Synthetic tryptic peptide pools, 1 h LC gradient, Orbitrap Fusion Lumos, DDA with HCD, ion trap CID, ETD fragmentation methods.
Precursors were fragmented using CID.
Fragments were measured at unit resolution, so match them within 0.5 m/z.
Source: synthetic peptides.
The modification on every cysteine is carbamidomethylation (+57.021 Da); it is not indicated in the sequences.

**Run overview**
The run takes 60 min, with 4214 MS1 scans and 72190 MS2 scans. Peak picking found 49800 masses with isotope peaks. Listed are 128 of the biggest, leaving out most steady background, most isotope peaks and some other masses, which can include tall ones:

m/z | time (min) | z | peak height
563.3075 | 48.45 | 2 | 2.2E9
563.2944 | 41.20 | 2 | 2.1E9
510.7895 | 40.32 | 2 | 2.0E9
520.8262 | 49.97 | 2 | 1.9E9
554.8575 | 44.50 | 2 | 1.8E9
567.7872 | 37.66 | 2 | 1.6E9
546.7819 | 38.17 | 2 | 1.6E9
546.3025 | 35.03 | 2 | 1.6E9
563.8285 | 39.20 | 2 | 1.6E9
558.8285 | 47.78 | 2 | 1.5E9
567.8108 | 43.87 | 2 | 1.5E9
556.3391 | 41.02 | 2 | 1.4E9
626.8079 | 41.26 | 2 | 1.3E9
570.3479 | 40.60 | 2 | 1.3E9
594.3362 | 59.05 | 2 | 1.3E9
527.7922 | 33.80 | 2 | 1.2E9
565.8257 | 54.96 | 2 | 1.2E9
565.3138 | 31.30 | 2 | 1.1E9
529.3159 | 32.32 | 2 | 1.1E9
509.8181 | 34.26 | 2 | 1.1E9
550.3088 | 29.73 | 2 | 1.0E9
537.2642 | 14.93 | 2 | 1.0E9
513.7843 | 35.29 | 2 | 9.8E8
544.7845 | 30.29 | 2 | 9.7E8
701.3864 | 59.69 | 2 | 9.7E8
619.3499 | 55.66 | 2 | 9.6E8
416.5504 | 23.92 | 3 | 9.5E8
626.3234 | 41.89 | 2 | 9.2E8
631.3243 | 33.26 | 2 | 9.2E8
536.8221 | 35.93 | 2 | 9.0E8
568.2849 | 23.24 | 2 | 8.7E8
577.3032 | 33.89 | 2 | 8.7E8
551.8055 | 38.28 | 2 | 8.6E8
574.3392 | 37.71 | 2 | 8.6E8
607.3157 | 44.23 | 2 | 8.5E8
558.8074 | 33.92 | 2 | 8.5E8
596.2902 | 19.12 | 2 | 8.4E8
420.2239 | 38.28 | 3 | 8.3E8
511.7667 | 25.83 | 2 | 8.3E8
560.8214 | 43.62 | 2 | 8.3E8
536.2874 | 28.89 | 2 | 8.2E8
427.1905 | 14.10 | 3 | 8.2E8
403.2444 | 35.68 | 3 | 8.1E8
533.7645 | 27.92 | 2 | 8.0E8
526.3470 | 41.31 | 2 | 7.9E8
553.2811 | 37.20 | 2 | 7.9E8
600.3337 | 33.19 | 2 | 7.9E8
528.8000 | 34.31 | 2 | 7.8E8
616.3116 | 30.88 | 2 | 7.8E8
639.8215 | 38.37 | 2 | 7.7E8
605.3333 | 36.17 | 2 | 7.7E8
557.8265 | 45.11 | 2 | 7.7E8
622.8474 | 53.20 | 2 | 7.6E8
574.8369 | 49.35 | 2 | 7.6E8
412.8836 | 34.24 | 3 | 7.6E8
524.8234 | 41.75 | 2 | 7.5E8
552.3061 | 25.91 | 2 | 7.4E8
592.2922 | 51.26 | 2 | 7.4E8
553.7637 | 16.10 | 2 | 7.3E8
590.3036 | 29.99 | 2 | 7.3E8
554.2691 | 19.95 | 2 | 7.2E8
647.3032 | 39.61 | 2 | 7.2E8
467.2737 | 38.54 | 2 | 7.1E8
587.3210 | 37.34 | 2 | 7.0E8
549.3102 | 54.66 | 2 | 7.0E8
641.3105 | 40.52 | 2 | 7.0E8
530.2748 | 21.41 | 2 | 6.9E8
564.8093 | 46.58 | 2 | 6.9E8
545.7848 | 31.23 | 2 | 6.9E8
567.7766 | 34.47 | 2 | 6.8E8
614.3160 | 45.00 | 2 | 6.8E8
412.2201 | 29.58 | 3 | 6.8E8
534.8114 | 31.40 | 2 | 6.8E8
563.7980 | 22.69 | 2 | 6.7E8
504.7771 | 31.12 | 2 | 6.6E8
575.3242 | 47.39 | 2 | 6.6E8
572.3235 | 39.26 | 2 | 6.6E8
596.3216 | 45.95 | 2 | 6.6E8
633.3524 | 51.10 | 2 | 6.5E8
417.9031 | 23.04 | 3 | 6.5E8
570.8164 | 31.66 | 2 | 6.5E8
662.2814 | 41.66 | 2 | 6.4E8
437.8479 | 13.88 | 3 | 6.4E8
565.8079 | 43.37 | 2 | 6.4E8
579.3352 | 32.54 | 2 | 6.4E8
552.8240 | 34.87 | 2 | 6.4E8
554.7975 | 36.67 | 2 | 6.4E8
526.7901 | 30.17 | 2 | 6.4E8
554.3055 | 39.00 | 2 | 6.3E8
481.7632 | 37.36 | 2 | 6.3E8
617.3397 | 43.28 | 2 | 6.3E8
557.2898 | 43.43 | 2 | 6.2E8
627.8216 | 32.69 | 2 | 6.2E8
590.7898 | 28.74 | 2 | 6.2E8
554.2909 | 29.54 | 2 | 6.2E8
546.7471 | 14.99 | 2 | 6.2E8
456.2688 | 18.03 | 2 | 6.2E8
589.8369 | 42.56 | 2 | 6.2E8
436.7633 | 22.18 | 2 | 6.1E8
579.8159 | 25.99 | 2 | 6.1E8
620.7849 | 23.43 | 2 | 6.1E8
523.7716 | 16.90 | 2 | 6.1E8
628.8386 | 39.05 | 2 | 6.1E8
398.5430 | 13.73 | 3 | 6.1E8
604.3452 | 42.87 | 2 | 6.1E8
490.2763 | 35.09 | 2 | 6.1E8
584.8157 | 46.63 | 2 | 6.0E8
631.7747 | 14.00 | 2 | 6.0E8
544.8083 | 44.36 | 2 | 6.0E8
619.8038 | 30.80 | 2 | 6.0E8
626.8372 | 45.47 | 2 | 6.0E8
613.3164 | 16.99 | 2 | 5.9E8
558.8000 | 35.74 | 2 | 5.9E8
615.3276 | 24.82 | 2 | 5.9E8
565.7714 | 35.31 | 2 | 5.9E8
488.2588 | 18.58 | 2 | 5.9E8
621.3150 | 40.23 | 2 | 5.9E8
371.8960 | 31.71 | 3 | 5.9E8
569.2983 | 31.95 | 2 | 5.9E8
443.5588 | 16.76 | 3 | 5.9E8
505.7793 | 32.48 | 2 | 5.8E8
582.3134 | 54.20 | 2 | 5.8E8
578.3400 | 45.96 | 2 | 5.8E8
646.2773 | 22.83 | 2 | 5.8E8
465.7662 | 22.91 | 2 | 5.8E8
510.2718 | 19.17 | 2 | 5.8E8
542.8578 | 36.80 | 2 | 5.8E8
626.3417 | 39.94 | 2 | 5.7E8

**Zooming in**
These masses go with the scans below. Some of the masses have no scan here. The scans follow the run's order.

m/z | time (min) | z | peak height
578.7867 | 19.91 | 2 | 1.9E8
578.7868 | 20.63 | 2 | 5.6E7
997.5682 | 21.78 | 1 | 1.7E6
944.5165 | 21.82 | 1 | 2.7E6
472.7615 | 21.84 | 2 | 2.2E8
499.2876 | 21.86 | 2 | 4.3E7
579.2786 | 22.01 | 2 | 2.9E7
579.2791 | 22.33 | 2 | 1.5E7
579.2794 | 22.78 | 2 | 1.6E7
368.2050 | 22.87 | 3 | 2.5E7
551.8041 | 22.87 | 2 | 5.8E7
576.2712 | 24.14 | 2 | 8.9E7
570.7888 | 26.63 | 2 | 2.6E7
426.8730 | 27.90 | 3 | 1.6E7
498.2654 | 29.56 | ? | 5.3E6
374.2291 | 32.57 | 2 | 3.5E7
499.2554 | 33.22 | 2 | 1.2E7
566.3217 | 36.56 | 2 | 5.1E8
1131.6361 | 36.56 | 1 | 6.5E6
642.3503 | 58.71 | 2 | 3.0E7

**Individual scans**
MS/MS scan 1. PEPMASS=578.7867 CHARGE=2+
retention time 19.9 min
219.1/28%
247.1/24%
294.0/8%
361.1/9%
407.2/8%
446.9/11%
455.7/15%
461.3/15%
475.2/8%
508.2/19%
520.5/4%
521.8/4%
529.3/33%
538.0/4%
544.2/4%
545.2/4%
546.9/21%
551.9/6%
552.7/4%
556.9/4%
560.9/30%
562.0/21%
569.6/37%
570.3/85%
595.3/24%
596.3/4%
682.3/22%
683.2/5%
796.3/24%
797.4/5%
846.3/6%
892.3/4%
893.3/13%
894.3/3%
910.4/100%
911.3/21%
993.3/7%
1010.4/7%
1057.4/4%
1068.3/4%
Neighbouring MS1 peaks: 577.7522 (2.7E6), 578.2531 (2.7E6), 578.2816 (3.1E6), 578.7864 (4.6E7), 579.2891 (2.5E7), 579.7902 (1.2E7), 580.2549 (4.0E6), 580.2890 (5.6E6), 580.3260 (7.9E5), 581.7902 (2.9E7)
Ranking:
1) VFNNSSTLM[Oxidation]K - 99%
Identified fragments:
219.1/28% = a2
247.1/24% = b2
294.0/8% = y2
361.1/9% = b3
407.2/8% = y3
446.9/11% = y8-H2O^2
455.7/15% = y8^2
461.3/15% = ?
475.2/8% = b4
508.2/19% = y4
520.5/4% = ?
521.8/4% = ?
529.3/33% = y9^2
538.0/4% = ?
544.2/4% = b5-H2O
545.2/4% = b5-NH3
546.9/21% = ?
551.9/6% = ?
552.7/4% = ?
556.9/4% = ?
560.9/30% = ?
562.0/21% = ?
569.6/37% = precursor-H2O^2
570.3/85% = ?
595.3/24% = y5
596.3/4% = y5 M+1
682.3/22% = y6
683.2/5% = y6 M+1
796.3/24% = y7
797.4/5% = y7 M+1
846.3/6% = b8-NH3
892.3/4% = y8-H2O
893.3/13% = y8-NH3
894.3/3% = y8-NH3 M+1
910.4/100% = y8
911.3/21% = y8 M+1
993.3/7% = b9-NH3
1010.4/7% = b9
1057.4/4% = y9
1068.3/4% = ?

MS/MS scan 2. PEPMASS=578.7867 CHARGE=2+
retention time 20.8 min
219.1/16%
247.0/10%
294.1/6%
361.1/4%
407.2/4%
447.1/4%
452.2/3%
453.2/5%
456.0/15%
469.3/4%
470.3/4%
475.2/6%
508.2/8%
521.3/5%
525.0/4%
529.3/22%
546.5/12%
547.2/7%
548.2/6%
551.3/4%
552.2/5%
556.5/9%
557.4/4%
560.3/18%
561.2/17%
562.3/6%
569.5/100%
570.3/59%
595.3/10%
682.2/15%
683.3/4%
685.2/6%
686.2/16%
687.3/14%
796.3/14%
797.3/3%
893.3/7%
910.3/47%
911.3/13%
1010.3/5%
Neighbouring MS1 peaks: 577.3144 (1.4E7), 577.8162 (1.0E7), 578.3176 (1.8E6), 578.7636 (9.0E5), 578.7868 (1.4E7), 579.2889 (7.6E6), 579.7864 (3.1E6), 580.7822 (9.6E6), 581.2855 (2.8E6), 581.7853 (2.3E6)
The same precursor as scan 1. Shared peaks include scan 1's y3, y4, y5, y6, y7, y8, y8^2 and y9^2.
Ranking:
1) VFNNSSTLM[Oxidation]K - 99%
Identified fragments:
219.1/16% = a2
247.0/10% = b2
294.1/6% = y2
361.1/4% = b3
407.2/4% = y3
447.1/4% = a4
452.2/3% = ?
453.2/5% = ?
456.0/15% = y8^2
469.3/4% = ?
470.3/4% = ?
475.2/6% = b4
508.2/8% = y4
521.3/5% = ?
525.0/4% = ?
529.3/22% = y9^2
546.5/12% = ?
547.2/7% = ?
548.2/6% = ?
551.3/4% = ?
552.2/5% = ?
556.5/9% = ?
557.4/4% = ?
560.3/18% = ?
561.2/17% = ?
562.3/6% = ?
569.5/100% = precursor-H2O^2
570.3/59% = ?
595.3/10% = y5
682.2/15% = y6
683.3/4% = y6 M+1
685.2/6% = ?
686.2/16% = ?
687.3/14% = ?
796.3/14% = y7
797.3/3% = y7 M+1
893.3/7% = y8-NH3
910.3/47% = y8
911.3/13% = y8 M+1
1010.3/5% = b9

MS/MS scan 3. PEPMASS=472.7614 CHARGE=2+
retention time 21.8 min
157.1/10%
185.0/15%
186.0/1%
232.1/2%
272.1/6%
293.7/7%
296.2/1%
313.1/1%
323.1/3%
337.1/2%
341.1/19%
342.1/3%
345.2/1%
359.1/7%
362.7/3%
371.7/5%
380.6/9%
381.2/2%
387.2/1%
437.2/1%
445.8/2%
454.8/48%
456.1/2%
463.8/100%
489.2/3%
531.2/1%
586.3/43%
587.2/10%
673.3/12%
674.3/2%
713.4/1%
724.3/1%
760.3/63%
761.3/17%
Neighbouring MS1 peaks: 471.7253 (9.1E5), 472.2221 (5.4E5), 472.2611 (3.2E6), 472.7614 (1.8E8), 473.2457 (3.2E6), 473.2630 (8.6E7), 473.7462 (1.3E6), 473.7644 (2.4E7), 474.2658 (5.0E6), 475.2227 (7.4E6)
Ranking:
1) ALSSPGSLGR - 99%
Identified fragments:
157.1/10% = a2 or y1-H2O
185.0/15% = b2
186.0/1% = ?
232.1/2% = y2
272.1/6% = b3
293.7/7% = y6^2
296.2/1% = ?
313.1/1% = ?
323.1/3% = ?
337.1/2% = y7^2
341.1/19% = b4-H2O
342.1/3% = ?
345.2/1% = y3
359.1/7% = b4
362.7/3% = ?
371.7/5% = y8-H2O^2
380.6/9% = y8^2
381.2/2% = ?
387.2/1% = ?
437.2/1% = ?
445.8/2% = ?
454.8/48% = ?
456.1/2% = b5
463.8/100% = precursor-H2O^2
489.2/3% = y5
531.2/1% = ?
586.3/43% = y6
587.2/10% = y6 M+1
673.3/12% = y7
674.3/2% = y7 M+1
713.4/1% = ?
724.3/1% = ?
760.3/63% = y8
761.3/17% = y8 M+1

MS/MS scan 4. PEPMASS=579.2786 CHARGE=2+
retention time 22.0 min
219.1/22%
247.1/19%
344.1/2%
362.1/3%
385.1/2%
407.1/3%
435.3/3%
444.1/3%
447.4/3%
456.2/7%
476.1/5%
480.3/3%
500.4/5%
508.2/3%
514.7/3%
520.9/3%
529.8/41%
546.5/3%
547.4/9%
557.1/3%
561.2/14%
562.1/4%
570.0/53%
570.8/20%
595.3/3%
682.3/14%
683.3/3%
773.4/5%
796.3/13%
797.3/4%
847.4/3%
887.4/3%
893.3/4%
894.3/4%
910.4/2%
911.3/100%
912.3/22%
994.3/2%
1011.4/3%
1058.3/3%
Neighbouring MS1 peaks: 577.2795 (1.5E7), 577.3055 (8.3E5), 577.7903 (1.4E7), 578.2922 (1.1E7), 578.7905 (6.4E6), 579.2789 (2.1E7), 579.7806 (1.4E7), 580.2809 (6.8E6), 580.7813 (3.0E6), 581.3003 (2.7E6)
Relative to scan 1, the neutral mass is about 0.98 Da heavier. Recurring here: scan 1's b2, y3, y4, y5, y6, y7, y8^2 and y9^2.
Ranking:
1) VFN[Deamidated]NSSTLM[Oxidation]K - 95%
2) VFNN[Deamidated]SSTLM[Oxidation]K - 5%
The site of the modification is ambiguous.
Identified fragments (best match):
219.1/22% = a2
247.1/19% = b2
344.1/2% = b3-H2O
362.1/3% = b3
385.1/2% = ?
407.1/3% = y3
435.3/3% = ?
444.1/3% = ?
447.4/3% = ?
456.2/7% = y8^2
476.1/5% = b4
480.3/3% = ?
500.4/5% = ?
508.2/3% = y4
514.7/3% = ?
520.9/3% = ?
529.8/41% = y9^2
546.5/3% = ?
547.4/9% = ?
557.1/3% = ?
561.2/14% = ?
562.1/4% = ?
570.0/53% = precursor-H2O^2
570.8/20% = ?
595.3/3% = y5
682.3/14% = y6
683.3/3% = y6 M+1
773.4/5% = ?
796.3/13% = y7
797.3/4% = y7 M+1
847.4/3% = b8-NH3
887.4/3% = ?
893.3/4% = y8-H2O
894.3/4% = y8-NH3
910.4/2% = ?
911.3/100% = y8
912.3/22% = y8 M+1
994.3/2% = b9-NH3
1011.4/3% = b9
1058.3/3% = y9

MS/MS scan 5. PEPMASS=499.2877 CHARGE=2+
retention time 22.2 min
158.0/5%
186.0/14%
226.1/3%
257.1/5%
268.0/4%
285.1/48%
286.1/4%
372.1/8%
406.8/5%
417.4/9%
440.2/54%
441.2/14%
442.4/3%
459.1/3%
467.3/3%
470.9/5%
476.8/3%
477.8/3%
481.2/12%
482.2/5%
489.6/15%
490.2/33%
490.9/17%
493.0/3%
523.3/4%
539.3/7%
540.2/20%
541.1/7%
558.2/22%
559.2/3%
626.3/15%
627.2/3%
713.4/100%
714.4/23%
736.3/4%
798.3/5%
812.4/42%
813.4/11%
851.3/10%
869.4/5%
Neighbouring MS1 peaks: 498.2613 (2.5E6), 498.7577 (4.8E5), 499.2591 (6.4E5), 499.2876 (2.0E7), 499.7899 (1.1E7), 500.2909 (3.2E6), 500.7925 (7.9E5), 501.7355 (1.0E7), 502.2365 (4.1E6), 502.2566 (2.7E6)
Ranking:
1) NAVSSVPPVK - 99%
Identified fragments:
158.0/5% = a2
186.0/14% = b2
226.1/3% = ?
257.1/5% = a3
268.0/4% = b3-NH3
285.1/48% = b3
286.1/4% = ?
372.1/8% = b4
406.8/5% = y8^2
417.4/9% = ?
440.2/54% = y4
441.2/14% = ?
442.4/3% = ?
459.1/3% = b5
467.3/3% = ?
470.9/5% = ?
476.8/3% = ?
477.8/3% = ?
481.2/12% = ?
482.2/5% = ?
489.6/15% = ?
490.2/33% = precursor-H2O^2
490.9/17% = ?
493.0/3% = ?
523.3/4% = ?
539.3/7% = y5
540.2/20% = b6-H2O
541.1/7% = ?
558.2/22% = b6
559.2/3% = b6 M+1
626.3/15% = y6
627.2/3% = ?
713.4/100% = y7
714.4/23% = y7 M+1
736.3/4% = ?
798.3/5% = ?
812.4/42% = y8
813.4/11% = y8 M+1
851.3/10% = b9
869.4/5% = ?

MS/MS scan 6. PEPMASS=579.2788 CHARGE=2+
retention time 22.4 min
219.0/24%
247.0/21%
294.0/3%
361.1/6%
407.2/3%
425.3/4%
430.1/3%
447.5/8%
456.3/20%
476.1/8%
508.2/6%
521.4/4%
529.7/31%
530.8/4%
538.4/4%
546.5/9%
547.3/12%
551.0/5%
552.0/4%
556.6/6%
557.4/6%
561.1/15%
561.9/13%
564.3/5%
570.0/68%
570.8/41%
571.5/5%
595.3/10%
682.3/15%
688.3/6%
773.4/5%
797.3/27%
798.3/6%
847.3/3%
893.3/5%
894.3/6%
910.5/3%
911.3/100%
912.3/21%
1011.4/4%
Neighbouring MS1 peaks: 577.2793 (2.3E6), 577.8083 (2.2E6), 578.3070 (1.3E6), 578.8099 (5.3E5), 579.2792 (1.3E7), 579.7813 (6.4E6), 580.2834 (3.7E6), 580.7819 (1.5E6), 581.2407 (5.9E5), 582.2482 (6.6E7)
Same precursor as scan 4 and at about the same time. A modification may sit on another residue here, which would move the fragments between the two sites. The peaks in common include that scan's b9, y3, y4, y5, y6, y8, y8^2 and y9^2.
Ranking:
1) VFNN[Deamidated]SSTLM[Oxidation]K - 98%
Identified fragments:
219.0/24% = a2
247.0/21% = b2
294.0/3% = y2
361.1/6% = b3
407.2/3% = y3
425.3/4% = ?
430.1/3% = ?
447.5/8% = ?
456.3/20% = y8^2
476.1/8% = b4
508.2/6% = y4
521.4/4% = ?
529.7/31% = y9^2
530.8/4% = ?
538.4/4% = ?
546.5/9% = ?
547.3/12% = ?
551.0/5% = ?
552.0/4% = ?
556.6/6% = ?
557.4/6% = ?
561.1/15% = ?
561.9/13% = ?
564.3/5% = ?
570.0/68% = precursor-H2O^2
570.8/41% = ?
571.5/5% = ?
595.3/10% = y5
682.3/15% = y6
688.3/6% = ?
773.4/5% = ?
797.3/27% = y7
798.3/6% = y7 M+1
847.3/3% = b8-NH3
893.3/5% = y8-H2O
894.3/6% = y8-NH3
910.5/3% = ?
911.3/100% = y8
912.3/21% = y8 M+1
1011.4/4% = b9

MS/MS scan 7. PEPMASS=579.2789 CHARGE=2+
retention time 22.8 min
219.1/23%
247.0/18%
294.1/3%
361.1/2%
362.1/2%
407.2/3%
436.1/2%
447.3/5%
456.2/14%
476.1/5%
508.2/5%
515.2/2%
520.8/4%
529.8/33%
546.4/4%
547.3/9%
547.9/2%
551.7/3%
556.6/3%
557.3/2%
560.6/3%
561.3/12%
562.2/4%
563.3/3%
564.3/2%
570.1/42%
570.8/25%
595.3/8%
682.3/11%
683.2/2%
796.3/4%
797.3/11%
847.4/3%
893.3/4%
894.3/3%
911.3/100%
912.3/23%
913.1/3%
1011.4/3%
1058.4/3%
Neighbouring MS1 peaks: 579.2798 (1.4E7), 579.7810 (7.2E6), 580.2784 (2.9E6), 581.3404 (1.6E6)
The same precursor as scan 6 and at about the same time. A modification may sit on another residue here, which would move the fragments between the two sites. The peaks in common include scan 6's y2, y3, y4, y5, y6, y8, y8^2 and y9^2.
Ranking:
1) VFN[Deamidated]NSSTLM[Oxidation]K - 60%
2) VFNN[Deamidated]SSTLM[Oxidation]K - 40%
The site of the modification is ambiguous.
Identified fragments (best match):
219.1/23% = a2
247.0/18% = b2
294.1/3% = y2
361.1/2% = ?
362.1/2% = b3
407.2/3% = y3
436.1/2% = ?
447.3/5% = ?
456.2/14% = y8^2
476.1/5% = b4
508.2/5% = y4
515.2/2% = ?
520.8/4% = ?
529.8/33% = y9^2
546.4/4% = ?
547.3/9% = ?
547.9/2% = ?
551.7/3% = ?
556.6/3% = ?
557.3/2% = ?
560.6/3% = ?
561.3/12% = ?
562.2/4% = ?
563.3/3% = ?
564.3/2% = ?
570.1/42% = precursor-H2O^2
570.8/25% = ?
595.3/8% = y5
682.3/11% = y6
683.2/2% = y6 M+1
796.3/4% = y7
797.3/11% = ?
847.4/3% = b8-NH3
893.3/4% = y8-H2O
894.3/3% = ?
911.3/100% = y8
912.3/23% = y8 M+1
913.1/3% = ?
1011.4/3% = b9
1058.4/3% = y9

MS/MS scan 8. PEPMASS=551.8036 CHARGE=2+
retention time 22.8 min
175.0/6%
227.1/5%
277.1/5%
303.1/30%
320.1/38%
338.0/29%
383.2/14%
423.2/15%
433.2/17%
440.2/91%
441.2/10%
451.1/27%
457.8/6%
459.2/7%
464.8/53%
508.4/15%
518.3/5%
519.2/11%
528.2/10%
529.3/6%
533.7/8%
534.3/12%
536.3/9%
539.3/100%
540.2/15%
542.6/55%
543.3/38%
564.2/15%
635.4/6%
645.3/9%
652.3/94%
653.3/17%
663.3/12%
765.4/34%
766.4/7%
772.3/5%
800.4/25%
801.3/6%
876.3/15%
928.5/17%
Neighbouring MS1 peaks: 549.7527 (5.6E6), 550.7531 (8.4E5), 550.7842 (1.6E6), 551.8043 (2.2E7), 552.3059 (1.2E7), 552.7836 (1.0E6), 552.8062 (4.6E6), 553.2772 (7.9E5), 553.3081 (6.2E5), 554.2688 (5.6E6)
Ranking:
1) SSYLLVHQR - 99%
Identified fragments:
175.0/6% = ?
227.1/5% = ?
277.1/5% = ?
303.1/30% = y2
320.1/38% = b3-H2O
338.0/29% = b3
383.2/14% = y6^2
423.2/15% = a4 or y3-NH3
433.2/17% = b4-H2O
440.2/91% = y3
441.2/10% = y3 M+1
451.1/27% = b4
457.8/6% = ?
459.2/7% = ?
464.8/53% = y7^2 or b8^2
508.4/15% = y8^2
518.3/5% = ?
519.2/11% = ?
528.2/10% = ?
529.3/6% = ?
533.7/8% = ?
534.3/12% = ?
536.3/9% = ?
539.3/100% = y4
540.2/15% = y4 M+1
542.6/55% = precursor-H2O^2
543.3/38% = ?
564.2/15% = b5
635.4/6% = ?
645.3/9% = b6-H2O
652.3/94% = y5
653.3/17% = y5 M+1
663.3/12% = b6
765.4/34% = y6
766.4/7% = y6 M+1
772.3/5% = a7
800.4/25% = b7
801.3/6% = b7 M+1
876.3/15% = ?
928.5/17% = y7 or b8

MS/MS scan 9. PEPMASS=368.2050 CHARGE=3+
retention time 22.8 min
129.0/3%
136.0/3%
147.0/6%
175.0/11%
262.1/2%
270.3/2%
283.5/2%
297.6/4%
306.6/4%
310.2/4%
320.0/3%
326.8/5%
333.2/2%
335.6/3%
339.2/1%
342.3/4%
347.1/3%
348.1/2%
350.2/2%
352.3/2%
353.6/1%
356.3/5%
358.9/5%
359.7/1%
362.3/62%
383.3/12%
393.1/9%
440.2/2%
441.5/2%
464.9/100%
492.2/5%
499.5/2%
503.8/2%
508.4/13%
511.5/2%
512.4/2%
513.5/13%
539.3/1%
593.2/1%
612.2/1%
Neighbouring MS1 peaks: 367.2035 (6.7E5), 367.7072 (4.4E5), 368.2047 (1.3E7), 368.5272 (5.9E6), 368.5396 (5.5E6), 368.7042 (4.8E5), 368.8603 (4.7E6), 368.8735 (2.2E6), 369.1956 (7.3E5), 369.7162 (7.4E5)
The same neutral mass as scan 8, at another charge and at about the same time. Recurring here: that scan's y4, y6^2 and y8^2.
Ranking:
1) SSYLLVHQR - 99%
Identified fragments:
129.0/3% = ?
136.0/3% = Imm-Y
147.0/6% = a2
175.0/11% = b2 or y1
262.1/2% = ?
270.3/2% = ?
283.5/2% = ?
297.6/4% = ?
306.6/4% = ?
310.2/4% = ?
320.0/3% = b3-H2O
326.8/5% = y5^2
333.2/2% = ?
335.6/3% = ?
339.2/1% = ?
342.3/4% = ?
347.1/3% = ?
348.1/2% = ?
350.2/2% = ?
352.3/2% = ?
353.6/1% = ?
356.3/5% = ?
358.9/5% = ?
359.7/1% = ?
362.3/62% = precursor-H2O^3
383.3/12% = y6^2
393.1/9% = ?
440.2/2% = ?
441.5/2% = ?
464.9/100% = y7^2 or b8^2
492.2/5% = ?
499.5/2% = ?
503.8/2% = ?
508.4/13% = y8^2
511.5/2% = ?
512.4/2% = ?
513.5/13% = ?
539.3/1% = y4
593.2/1% = ?
612.2/1% = ?

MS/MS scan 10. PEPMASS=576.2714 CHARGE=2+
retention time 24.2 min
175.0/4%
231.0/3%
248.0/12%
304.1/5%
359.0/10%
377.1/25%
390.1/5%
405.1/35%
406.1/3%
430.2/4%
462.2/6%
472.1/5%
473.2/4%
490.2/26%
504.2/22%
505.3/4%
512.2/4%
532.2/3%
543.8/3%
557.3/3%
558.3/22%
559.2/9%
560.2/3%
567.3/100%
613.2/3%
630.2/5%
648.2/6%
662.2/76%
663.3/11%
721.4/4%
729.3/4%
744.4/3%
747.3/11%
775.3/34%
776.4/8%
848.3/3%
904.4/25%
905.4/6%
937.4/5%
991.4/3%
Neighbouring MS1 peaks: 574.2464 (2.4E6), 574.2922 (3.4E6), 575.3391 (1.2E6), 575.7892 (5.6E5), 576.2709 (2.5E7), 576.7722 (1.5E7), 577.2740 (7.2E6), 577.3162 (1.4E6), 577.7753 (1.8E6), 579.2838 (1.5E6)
Ranking:
1) CSELSAVTER - 99%
Identified fragments:
175.0/4% = y1
231.0/3% = ?
248.0/12% = b2
304.1/5% = y2
359.0/10% = b3-H2O
377.1/25% = b3
390.1/5% = ?
405.1/35% = y3
406.1/3% = y3 M+1
430.2/4% = ?
462.2/6% = a4
472.1/5% = b4-H2O
473.2/4% = ?
490.2/26% = b4
504.2/22% = y4
505.3/4% = y4 M+1
512.2/4% = ?
532.2/3% = ?
543.8/3% = ?
557.3/3% = y5-H2O
558.3/22% = y5-NH3
559.2/9% = y5-NH3 M+1
560.2/3% = ?
567.3/100% = precursor-H2O^2
613.2/3% = ?
630.2/5% = b6-H2O
648.2/6% = b6
662.2/76% = y6
663.3/11% = y6 M+1
721.4/4% = ?
729.3/4% = b7-H2O
744.4/3% = ?
747.3/11% = b7
775.3/34% = y7
776.4/8% = y7 M+1
848.3/3% = b8
904.4/25% = y8
905.4/6% = y8 M+1
937.4/5% = ?
991.4/3% = y9

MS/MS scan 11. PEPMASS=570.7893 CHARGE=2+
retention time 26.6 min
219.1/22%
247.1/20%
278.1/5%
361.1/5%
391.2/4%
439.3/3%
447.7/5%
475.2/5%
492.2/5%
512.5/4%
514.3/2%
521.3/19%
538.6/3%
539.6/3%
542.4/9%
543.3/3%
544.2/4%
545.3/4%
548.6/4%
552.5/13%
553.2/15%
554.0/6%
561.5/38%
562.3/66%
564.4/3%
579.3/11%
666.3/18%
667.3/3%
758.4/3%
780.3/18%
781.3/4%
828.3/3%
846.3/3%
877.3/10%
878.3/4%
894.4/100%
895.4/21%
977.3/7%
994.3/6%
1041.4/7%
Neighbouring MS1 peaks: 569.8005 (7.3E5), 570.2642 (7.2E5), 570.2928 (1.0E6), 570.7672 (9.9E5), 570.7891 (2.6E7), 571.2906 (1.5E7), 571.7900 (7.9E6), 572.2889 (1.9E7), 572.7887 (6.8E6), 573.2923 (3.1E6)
Against scan 1, the neutral mass is about 15.99 Da lighter. Recurring here: that scan's b2 and b3. Moved by the same mass: scan 1's b9 to 994.3, y2 to 278.1, y3 to 391.2, y4 to 492.2, y5 to 579.3.
Ranking:
1) VFNNSSTLMK - 99%
Identified fragments:
219.1/22% = a2
247.1/20% = b2
278.1/5% = y2
361.1/5% = b3
391.2/4% = y3
439.3/3% = ?
447.7/5% = y8^2
475.2/5% = ?
492.2/5% = y4
512.5/4% = ?
514.3/2% = ?
521.3/19% = y9^2
538.6/3% = ?
539.6/3% = ?
542.4/9% = ?
543.3/3% = ?
544.2/4% = b5-H2O
545.3/4% = ?
548.6/4% = ?
552.5/13% = ?
553.2/15% = ?
554.0/6% = ?
561.5/38% = precursor-H2O^2
562.3/66% = ?
564.4/3% = ?
579.3/11% = y5
666.3/18% = y6
667.3/3% = y6 M+1
758.4/3% = ?
780.3/18% = y7
781.3/4% = y7 M+1
828.3/3% = ?
846.3/3% = b8-NH3
877.3/10% = y8-NH3
878.3/4% = y8-NH3 M+1
894.4/100% = y8
895.4/21% = y8 M+1
977.3/7% = b9-NH3
994.3/6% = b9
1041.4/7% = y9

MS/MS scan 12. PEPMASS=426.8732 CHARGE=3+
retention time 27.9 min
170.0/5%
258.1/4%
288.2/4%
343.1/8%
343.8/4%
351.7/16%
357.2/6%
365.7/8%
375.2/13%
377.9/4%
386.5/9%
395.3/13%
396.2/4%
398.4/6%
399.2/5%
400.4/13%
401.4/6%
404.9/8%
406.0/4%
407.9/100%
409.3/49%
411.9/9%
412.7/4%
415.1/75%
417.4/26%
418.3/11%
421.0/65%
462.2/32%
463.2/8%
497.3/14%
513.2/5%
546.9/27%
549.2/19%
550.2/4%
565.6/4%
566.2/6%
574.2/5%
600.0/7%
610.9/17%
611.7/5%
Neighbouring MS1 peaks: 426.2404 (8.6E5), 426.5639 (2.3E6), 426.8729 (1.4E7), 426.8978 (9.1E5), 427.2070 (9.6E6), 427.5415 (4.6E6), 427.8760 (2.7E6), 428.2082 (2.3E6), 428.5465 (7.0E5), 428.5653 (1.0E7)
Ranking:
1) WVHCFSSSLR - 99%
Identified fragments:
170.0/5% = ?
258.1/4% = a2
288.2/4% = y2
343.1/8% = ?
343.8/4% = ?
351.7/16% = ?
357.2/6% = ?
365.7/8% = b5^2
375.2/13% = y3
377.9/4% = ?
386.5/9% = ?
395.3/13% = a3
396.2/4% = ?
398.4/6% = ?
399.2/5% = ?
400.4/13% = ?
401.4/6% = ?
404.9/8% = ?
406.0/4% = ?
407.9/100% = ?
409.3/49% = b6^2
411.9/9% = ?
412.7/4% = ?
415.1/75% = ?
417.4/26% = ?
418.3/11% = ?
421.0/65% = precursor-H2O^3
462.2/32% = y4
463.2/8% = y4 M+1
497.3/14% = y8^2
513.2/5% = ?
546.9/27% = y9^2
549.2/19% = y5
550.2/4% = y5 M+1
565.6/4% = ?
566.2/6% = ?
574.2/5% = ?
600.0/7% = ?
610.9/17% = ?
611.7/5% = ?

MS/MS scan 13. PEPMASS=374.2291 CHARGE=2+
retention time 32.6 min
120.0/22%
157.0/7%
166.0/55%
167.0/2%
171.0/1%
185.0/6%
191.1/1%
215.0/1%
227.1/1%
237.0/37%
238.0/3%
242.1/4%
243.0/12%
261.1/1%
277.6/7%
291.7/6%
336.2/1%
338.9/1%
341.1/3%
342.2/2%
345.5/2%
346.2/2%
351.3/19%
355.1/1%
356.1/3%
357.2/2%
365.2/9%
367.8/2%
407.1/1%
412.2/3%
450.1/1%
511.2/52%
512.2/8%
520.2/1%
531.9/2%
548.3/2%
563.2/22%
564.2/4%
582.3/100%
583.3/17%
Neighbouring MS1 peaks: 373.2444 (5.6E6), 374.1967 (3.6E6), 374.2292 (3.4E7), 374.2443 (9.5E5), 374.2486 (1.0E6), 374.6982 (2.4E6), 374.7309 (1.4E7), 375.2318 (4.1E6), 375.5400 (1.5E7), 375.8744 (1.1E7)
Ranking:
1) ALRAVAF - 99%
Identified fragments:
120.0/22% = Imm-F
157.0/7% = a2
166.0/55% = y1
167.0/2% = ?
171.0/1% = ?
185.0/6% = b2
191.1/1% = ?
215.0/1% = ?
227.1/1% = ?
237.0/37% = y2
238.0/3% = ?
242.1/4% = ?
243.0/12% = ?
261.1/1% = ?
277.6/7% = ?
291.7/6% = ?
336.2/1% = ?
338.9/1% = ?
341.1/3% = b3
342.2/2% = ?
345.5/2% = ?
346.2/2% = ?
351.3/19% = ?
355.1/1% = ?
356.1/3% = ?
357.2/2% = ?
365.2/9% = precursor-H2O^2
367.8/2% = ?
407.1/1% = ?
412.2/3% = b4
450.1/1% = ?
511.2/52% = b5
512.2/8% = b5 M+1
520.2/1% = ?
531.9/2% = ?
548.3/2% = ?
563.2/22% = y5
564.2/4% = ?
582.3/100% = b6
583.3/17% = b6 M+1

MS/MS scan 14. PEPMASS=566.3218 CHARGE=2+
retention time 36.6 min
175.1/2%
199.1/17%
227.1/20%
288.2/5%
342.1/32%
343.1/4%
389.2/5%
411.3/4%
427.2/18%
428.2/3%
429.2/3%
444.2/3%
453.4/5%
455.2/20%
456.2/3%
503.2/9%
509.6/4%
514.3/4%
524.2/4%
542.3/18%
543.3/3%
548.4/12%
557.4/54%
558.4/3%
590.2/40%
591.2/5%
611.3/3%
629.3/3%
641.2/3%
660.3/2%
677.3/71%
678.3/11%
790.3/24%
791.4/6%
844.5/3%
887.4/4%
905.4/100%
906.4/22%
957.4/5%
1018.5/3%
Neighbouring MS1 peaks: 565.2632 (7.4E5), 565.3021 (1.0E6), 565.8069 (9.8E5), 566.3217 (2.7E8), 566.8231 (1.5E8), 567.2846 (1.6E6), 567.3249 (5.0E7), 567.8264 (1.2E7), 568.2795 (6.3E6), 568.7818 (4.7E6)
Ranking:
1) LLDLSSNTLR - 99%
Identified fragments:
175.1/2% = y1
199.1/17% = a2
227.1/20% = b2
288.2/5% = y2
342.1/32% = b3
343.1/4% = ?
389.2/5% = y3
411.3/4% = ?
427.2/18% = a4
428.2/3% = ?
429.2/3% = ?
444.2/3% = ?
453.4/5% = ?
455.2/20% = b4
456.2/3% = b4 M+1
503.2/9% = y4
509.6/4% = ?
514.3/4% = a5
524.2/4% = b5-H2O
542.3/18% = b5
543.3/3% = b5 M+1
548.4/12% = ?
557.4/54% = precursor-H2O^2
558.4/3% = ?
590.2/40% = y5
591.2/5% = y5 M+1
611.3/3% = b6-H2O
629.3/3% = b6
641.2/3% = ?
660.3/2% = y6-NH3
677.3/71% = y6
678.3/11% = y6 M+1
790.3/24% = y7
791.4/6% = y7 M+1
844.5/3% = b8
887.4/4% = y8-H2O
905.4/100% = y8
906.4/22% = y8 M+1
957.4/5% = b9
1018.5/3% = y9

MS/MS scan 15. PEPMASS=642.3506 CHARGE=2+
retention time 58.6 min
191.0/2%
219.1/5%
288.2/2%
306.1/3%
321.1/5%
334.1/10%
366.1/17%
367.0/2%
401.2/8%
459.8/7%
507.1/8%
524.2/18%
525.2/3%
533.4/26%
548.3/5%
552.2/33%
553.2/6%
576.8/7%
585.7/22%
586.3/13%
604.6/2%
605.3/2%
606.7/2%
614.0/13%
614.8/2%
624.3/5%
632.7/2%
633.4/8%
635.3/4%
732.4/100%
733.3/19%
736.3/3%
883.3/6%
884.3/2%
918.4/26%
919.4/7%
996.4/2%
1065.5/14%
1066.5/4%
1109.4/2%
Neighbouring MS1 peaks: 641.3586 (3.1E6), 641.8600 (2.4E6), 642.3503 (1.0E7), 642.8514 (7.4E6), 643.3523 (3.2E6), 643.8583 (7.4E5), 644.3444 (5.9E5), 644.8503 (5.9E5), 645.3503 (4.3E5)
Ranking:
1) AFFWPSFLLR - 99%
Identified fragments:
191.0/2% = a2
219.1/5% = b2
288.2/2% = y2
306.1/3% = ?
321.1/5% = ?
334.1/10% = ?
366.1/17% = b3
367.0/2% = b3 M+1
401.2/8% = y3
459.8/7% = y7^2
507.1/8% = ?
524.2/18% = a4
525.2/3% = ?
533.4/26% = y8^2
548.3/5% = y4
552.2/33% = b4
553.2/6% = b4 M+1
576.8/7% = ?
585.7/22% = ?
586.3/13% = ?
604.6/2% = ?
605.3/2% = ?
606.7/2% = ?
614.0/13% = ?
614.8/2% = ?
624.3/5% = ?
632.7/2% = ?
633.4/8% = precursor-H2O^2
635.3/4% = y5
732.4/100% = y6
733.3/19% = y6 M+1
736.3/3% = b6
883.3/6% = b7
884.3/2% = b7 M+1
918.4/26% = y7
919.4/7% = y7 M+1
996.4/2% = b8
1065.5/14% = y8
1066.5/4% = y8 M+1
1109.4/2% = b9

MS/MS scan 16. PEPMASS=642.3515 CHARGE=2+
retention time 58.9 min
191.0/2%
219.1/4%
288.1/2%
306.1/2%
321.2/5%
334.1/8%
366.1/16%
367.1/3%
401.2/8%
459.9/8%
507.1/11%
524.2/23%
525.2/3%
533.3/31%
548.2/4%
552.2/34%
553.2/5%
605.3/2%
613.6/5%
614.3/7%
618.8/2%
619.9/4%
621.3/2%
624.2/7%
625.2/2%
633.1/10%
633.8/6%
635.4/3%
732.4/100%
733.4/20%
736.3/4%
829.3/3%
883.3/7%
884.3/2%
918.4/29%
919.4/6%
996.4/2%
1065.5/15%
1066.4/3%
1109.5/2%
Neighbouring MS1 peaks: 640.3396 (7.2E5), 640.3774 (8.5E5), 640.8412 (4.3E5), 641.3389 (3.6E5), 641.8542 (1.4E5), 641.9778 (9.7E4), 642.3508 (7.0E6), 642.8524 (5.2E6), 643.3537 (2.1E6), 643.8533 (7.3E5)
The same precursor as scan 15 and at about the same time. Shared peaks include scan 15's y3, y4, y5, y6, y7, y7^2, y8 and y8^2.
Ranking:
1) AFFWPSFLLR - 99%
Identified fragments:
191.0/2% = a2
219.1/4% = b2
288.1/2% = y2
306.1/2% = ?
321.2/5% = ?
334.1/8% = ?
366.1/16% = b3
367.1/3% = b3 M+1
401.2/8% = y3
459.9/8% = y7^2
507.1/11% = ?
524.2/23% = a4
525.2/3% = ?
533.3/31% = y8^2
548.2/4% = y4
552.2/34% = b4
553.2/5% = b4 M+1
605.3/2% = ?
613.6/5% = ?
614.3/7% = ?
618.8/2% = ?
619.9/4% = ?
621.3/2% = ?
624.2/7% = ?
625.2/2% = ?
633.1/10% = precursor-H2O^2
633.8/6% = ?
635.4/3% = y5
732.4/100% = y6
733.4/20% = y6 M+1
736.3/4% = b6
829.3/3% = ?
883.3/7% = b7
884.3/2% = b7 M+1
918.4/29% = y7
919.4/6% = y7 M+1
996.4/2% = b8
1065.5/15% = y8
1066.4/3% = y8 M+1
1109.5/2% = b9

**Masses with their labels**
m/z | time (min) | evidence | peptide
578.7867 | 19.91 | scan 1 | VFNNSSTLM[Oxidation]K
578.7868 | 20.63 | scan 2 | VFNNSSTLM[Oxidation]K
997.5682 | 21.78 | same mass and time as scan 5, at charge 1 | NAVSSVPPVK
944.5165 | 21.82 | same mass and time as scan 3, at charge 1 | ALSSPGSLGR
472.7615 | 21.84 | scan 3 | ALSSPGSLGR
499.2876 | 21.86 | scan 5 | NAVSSVPPVK
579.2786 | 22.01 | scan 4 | VFN[Deamidated]NSSTLM[Oxidation]K (site uncertain)
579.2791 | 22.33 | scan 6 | VFNN[Deamidated]SSTLM[Oxidation]K
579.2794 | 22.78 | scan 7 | VFN[Deamidated]NSSTLM[Oxidation]K (site uncertain)
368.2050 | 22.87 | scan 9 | SSYLLVHQR
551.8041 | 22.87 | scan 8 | SSYLLVHQR
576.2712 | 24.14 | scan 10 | CSELSAVTER
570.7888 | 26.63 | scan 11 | VFNNSSTLMK
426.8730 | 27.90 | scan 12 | WVHCFSSSLR
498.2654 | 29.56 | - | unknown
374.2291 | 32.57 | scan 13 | ALRAVAF
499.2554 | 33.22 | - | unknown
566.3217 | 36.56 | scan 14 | LLDLSSNTLR
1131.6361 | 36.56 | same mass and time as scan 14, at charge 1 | LLDLSSNTLR
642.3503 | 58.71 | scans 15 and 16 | AFFWPSFLLR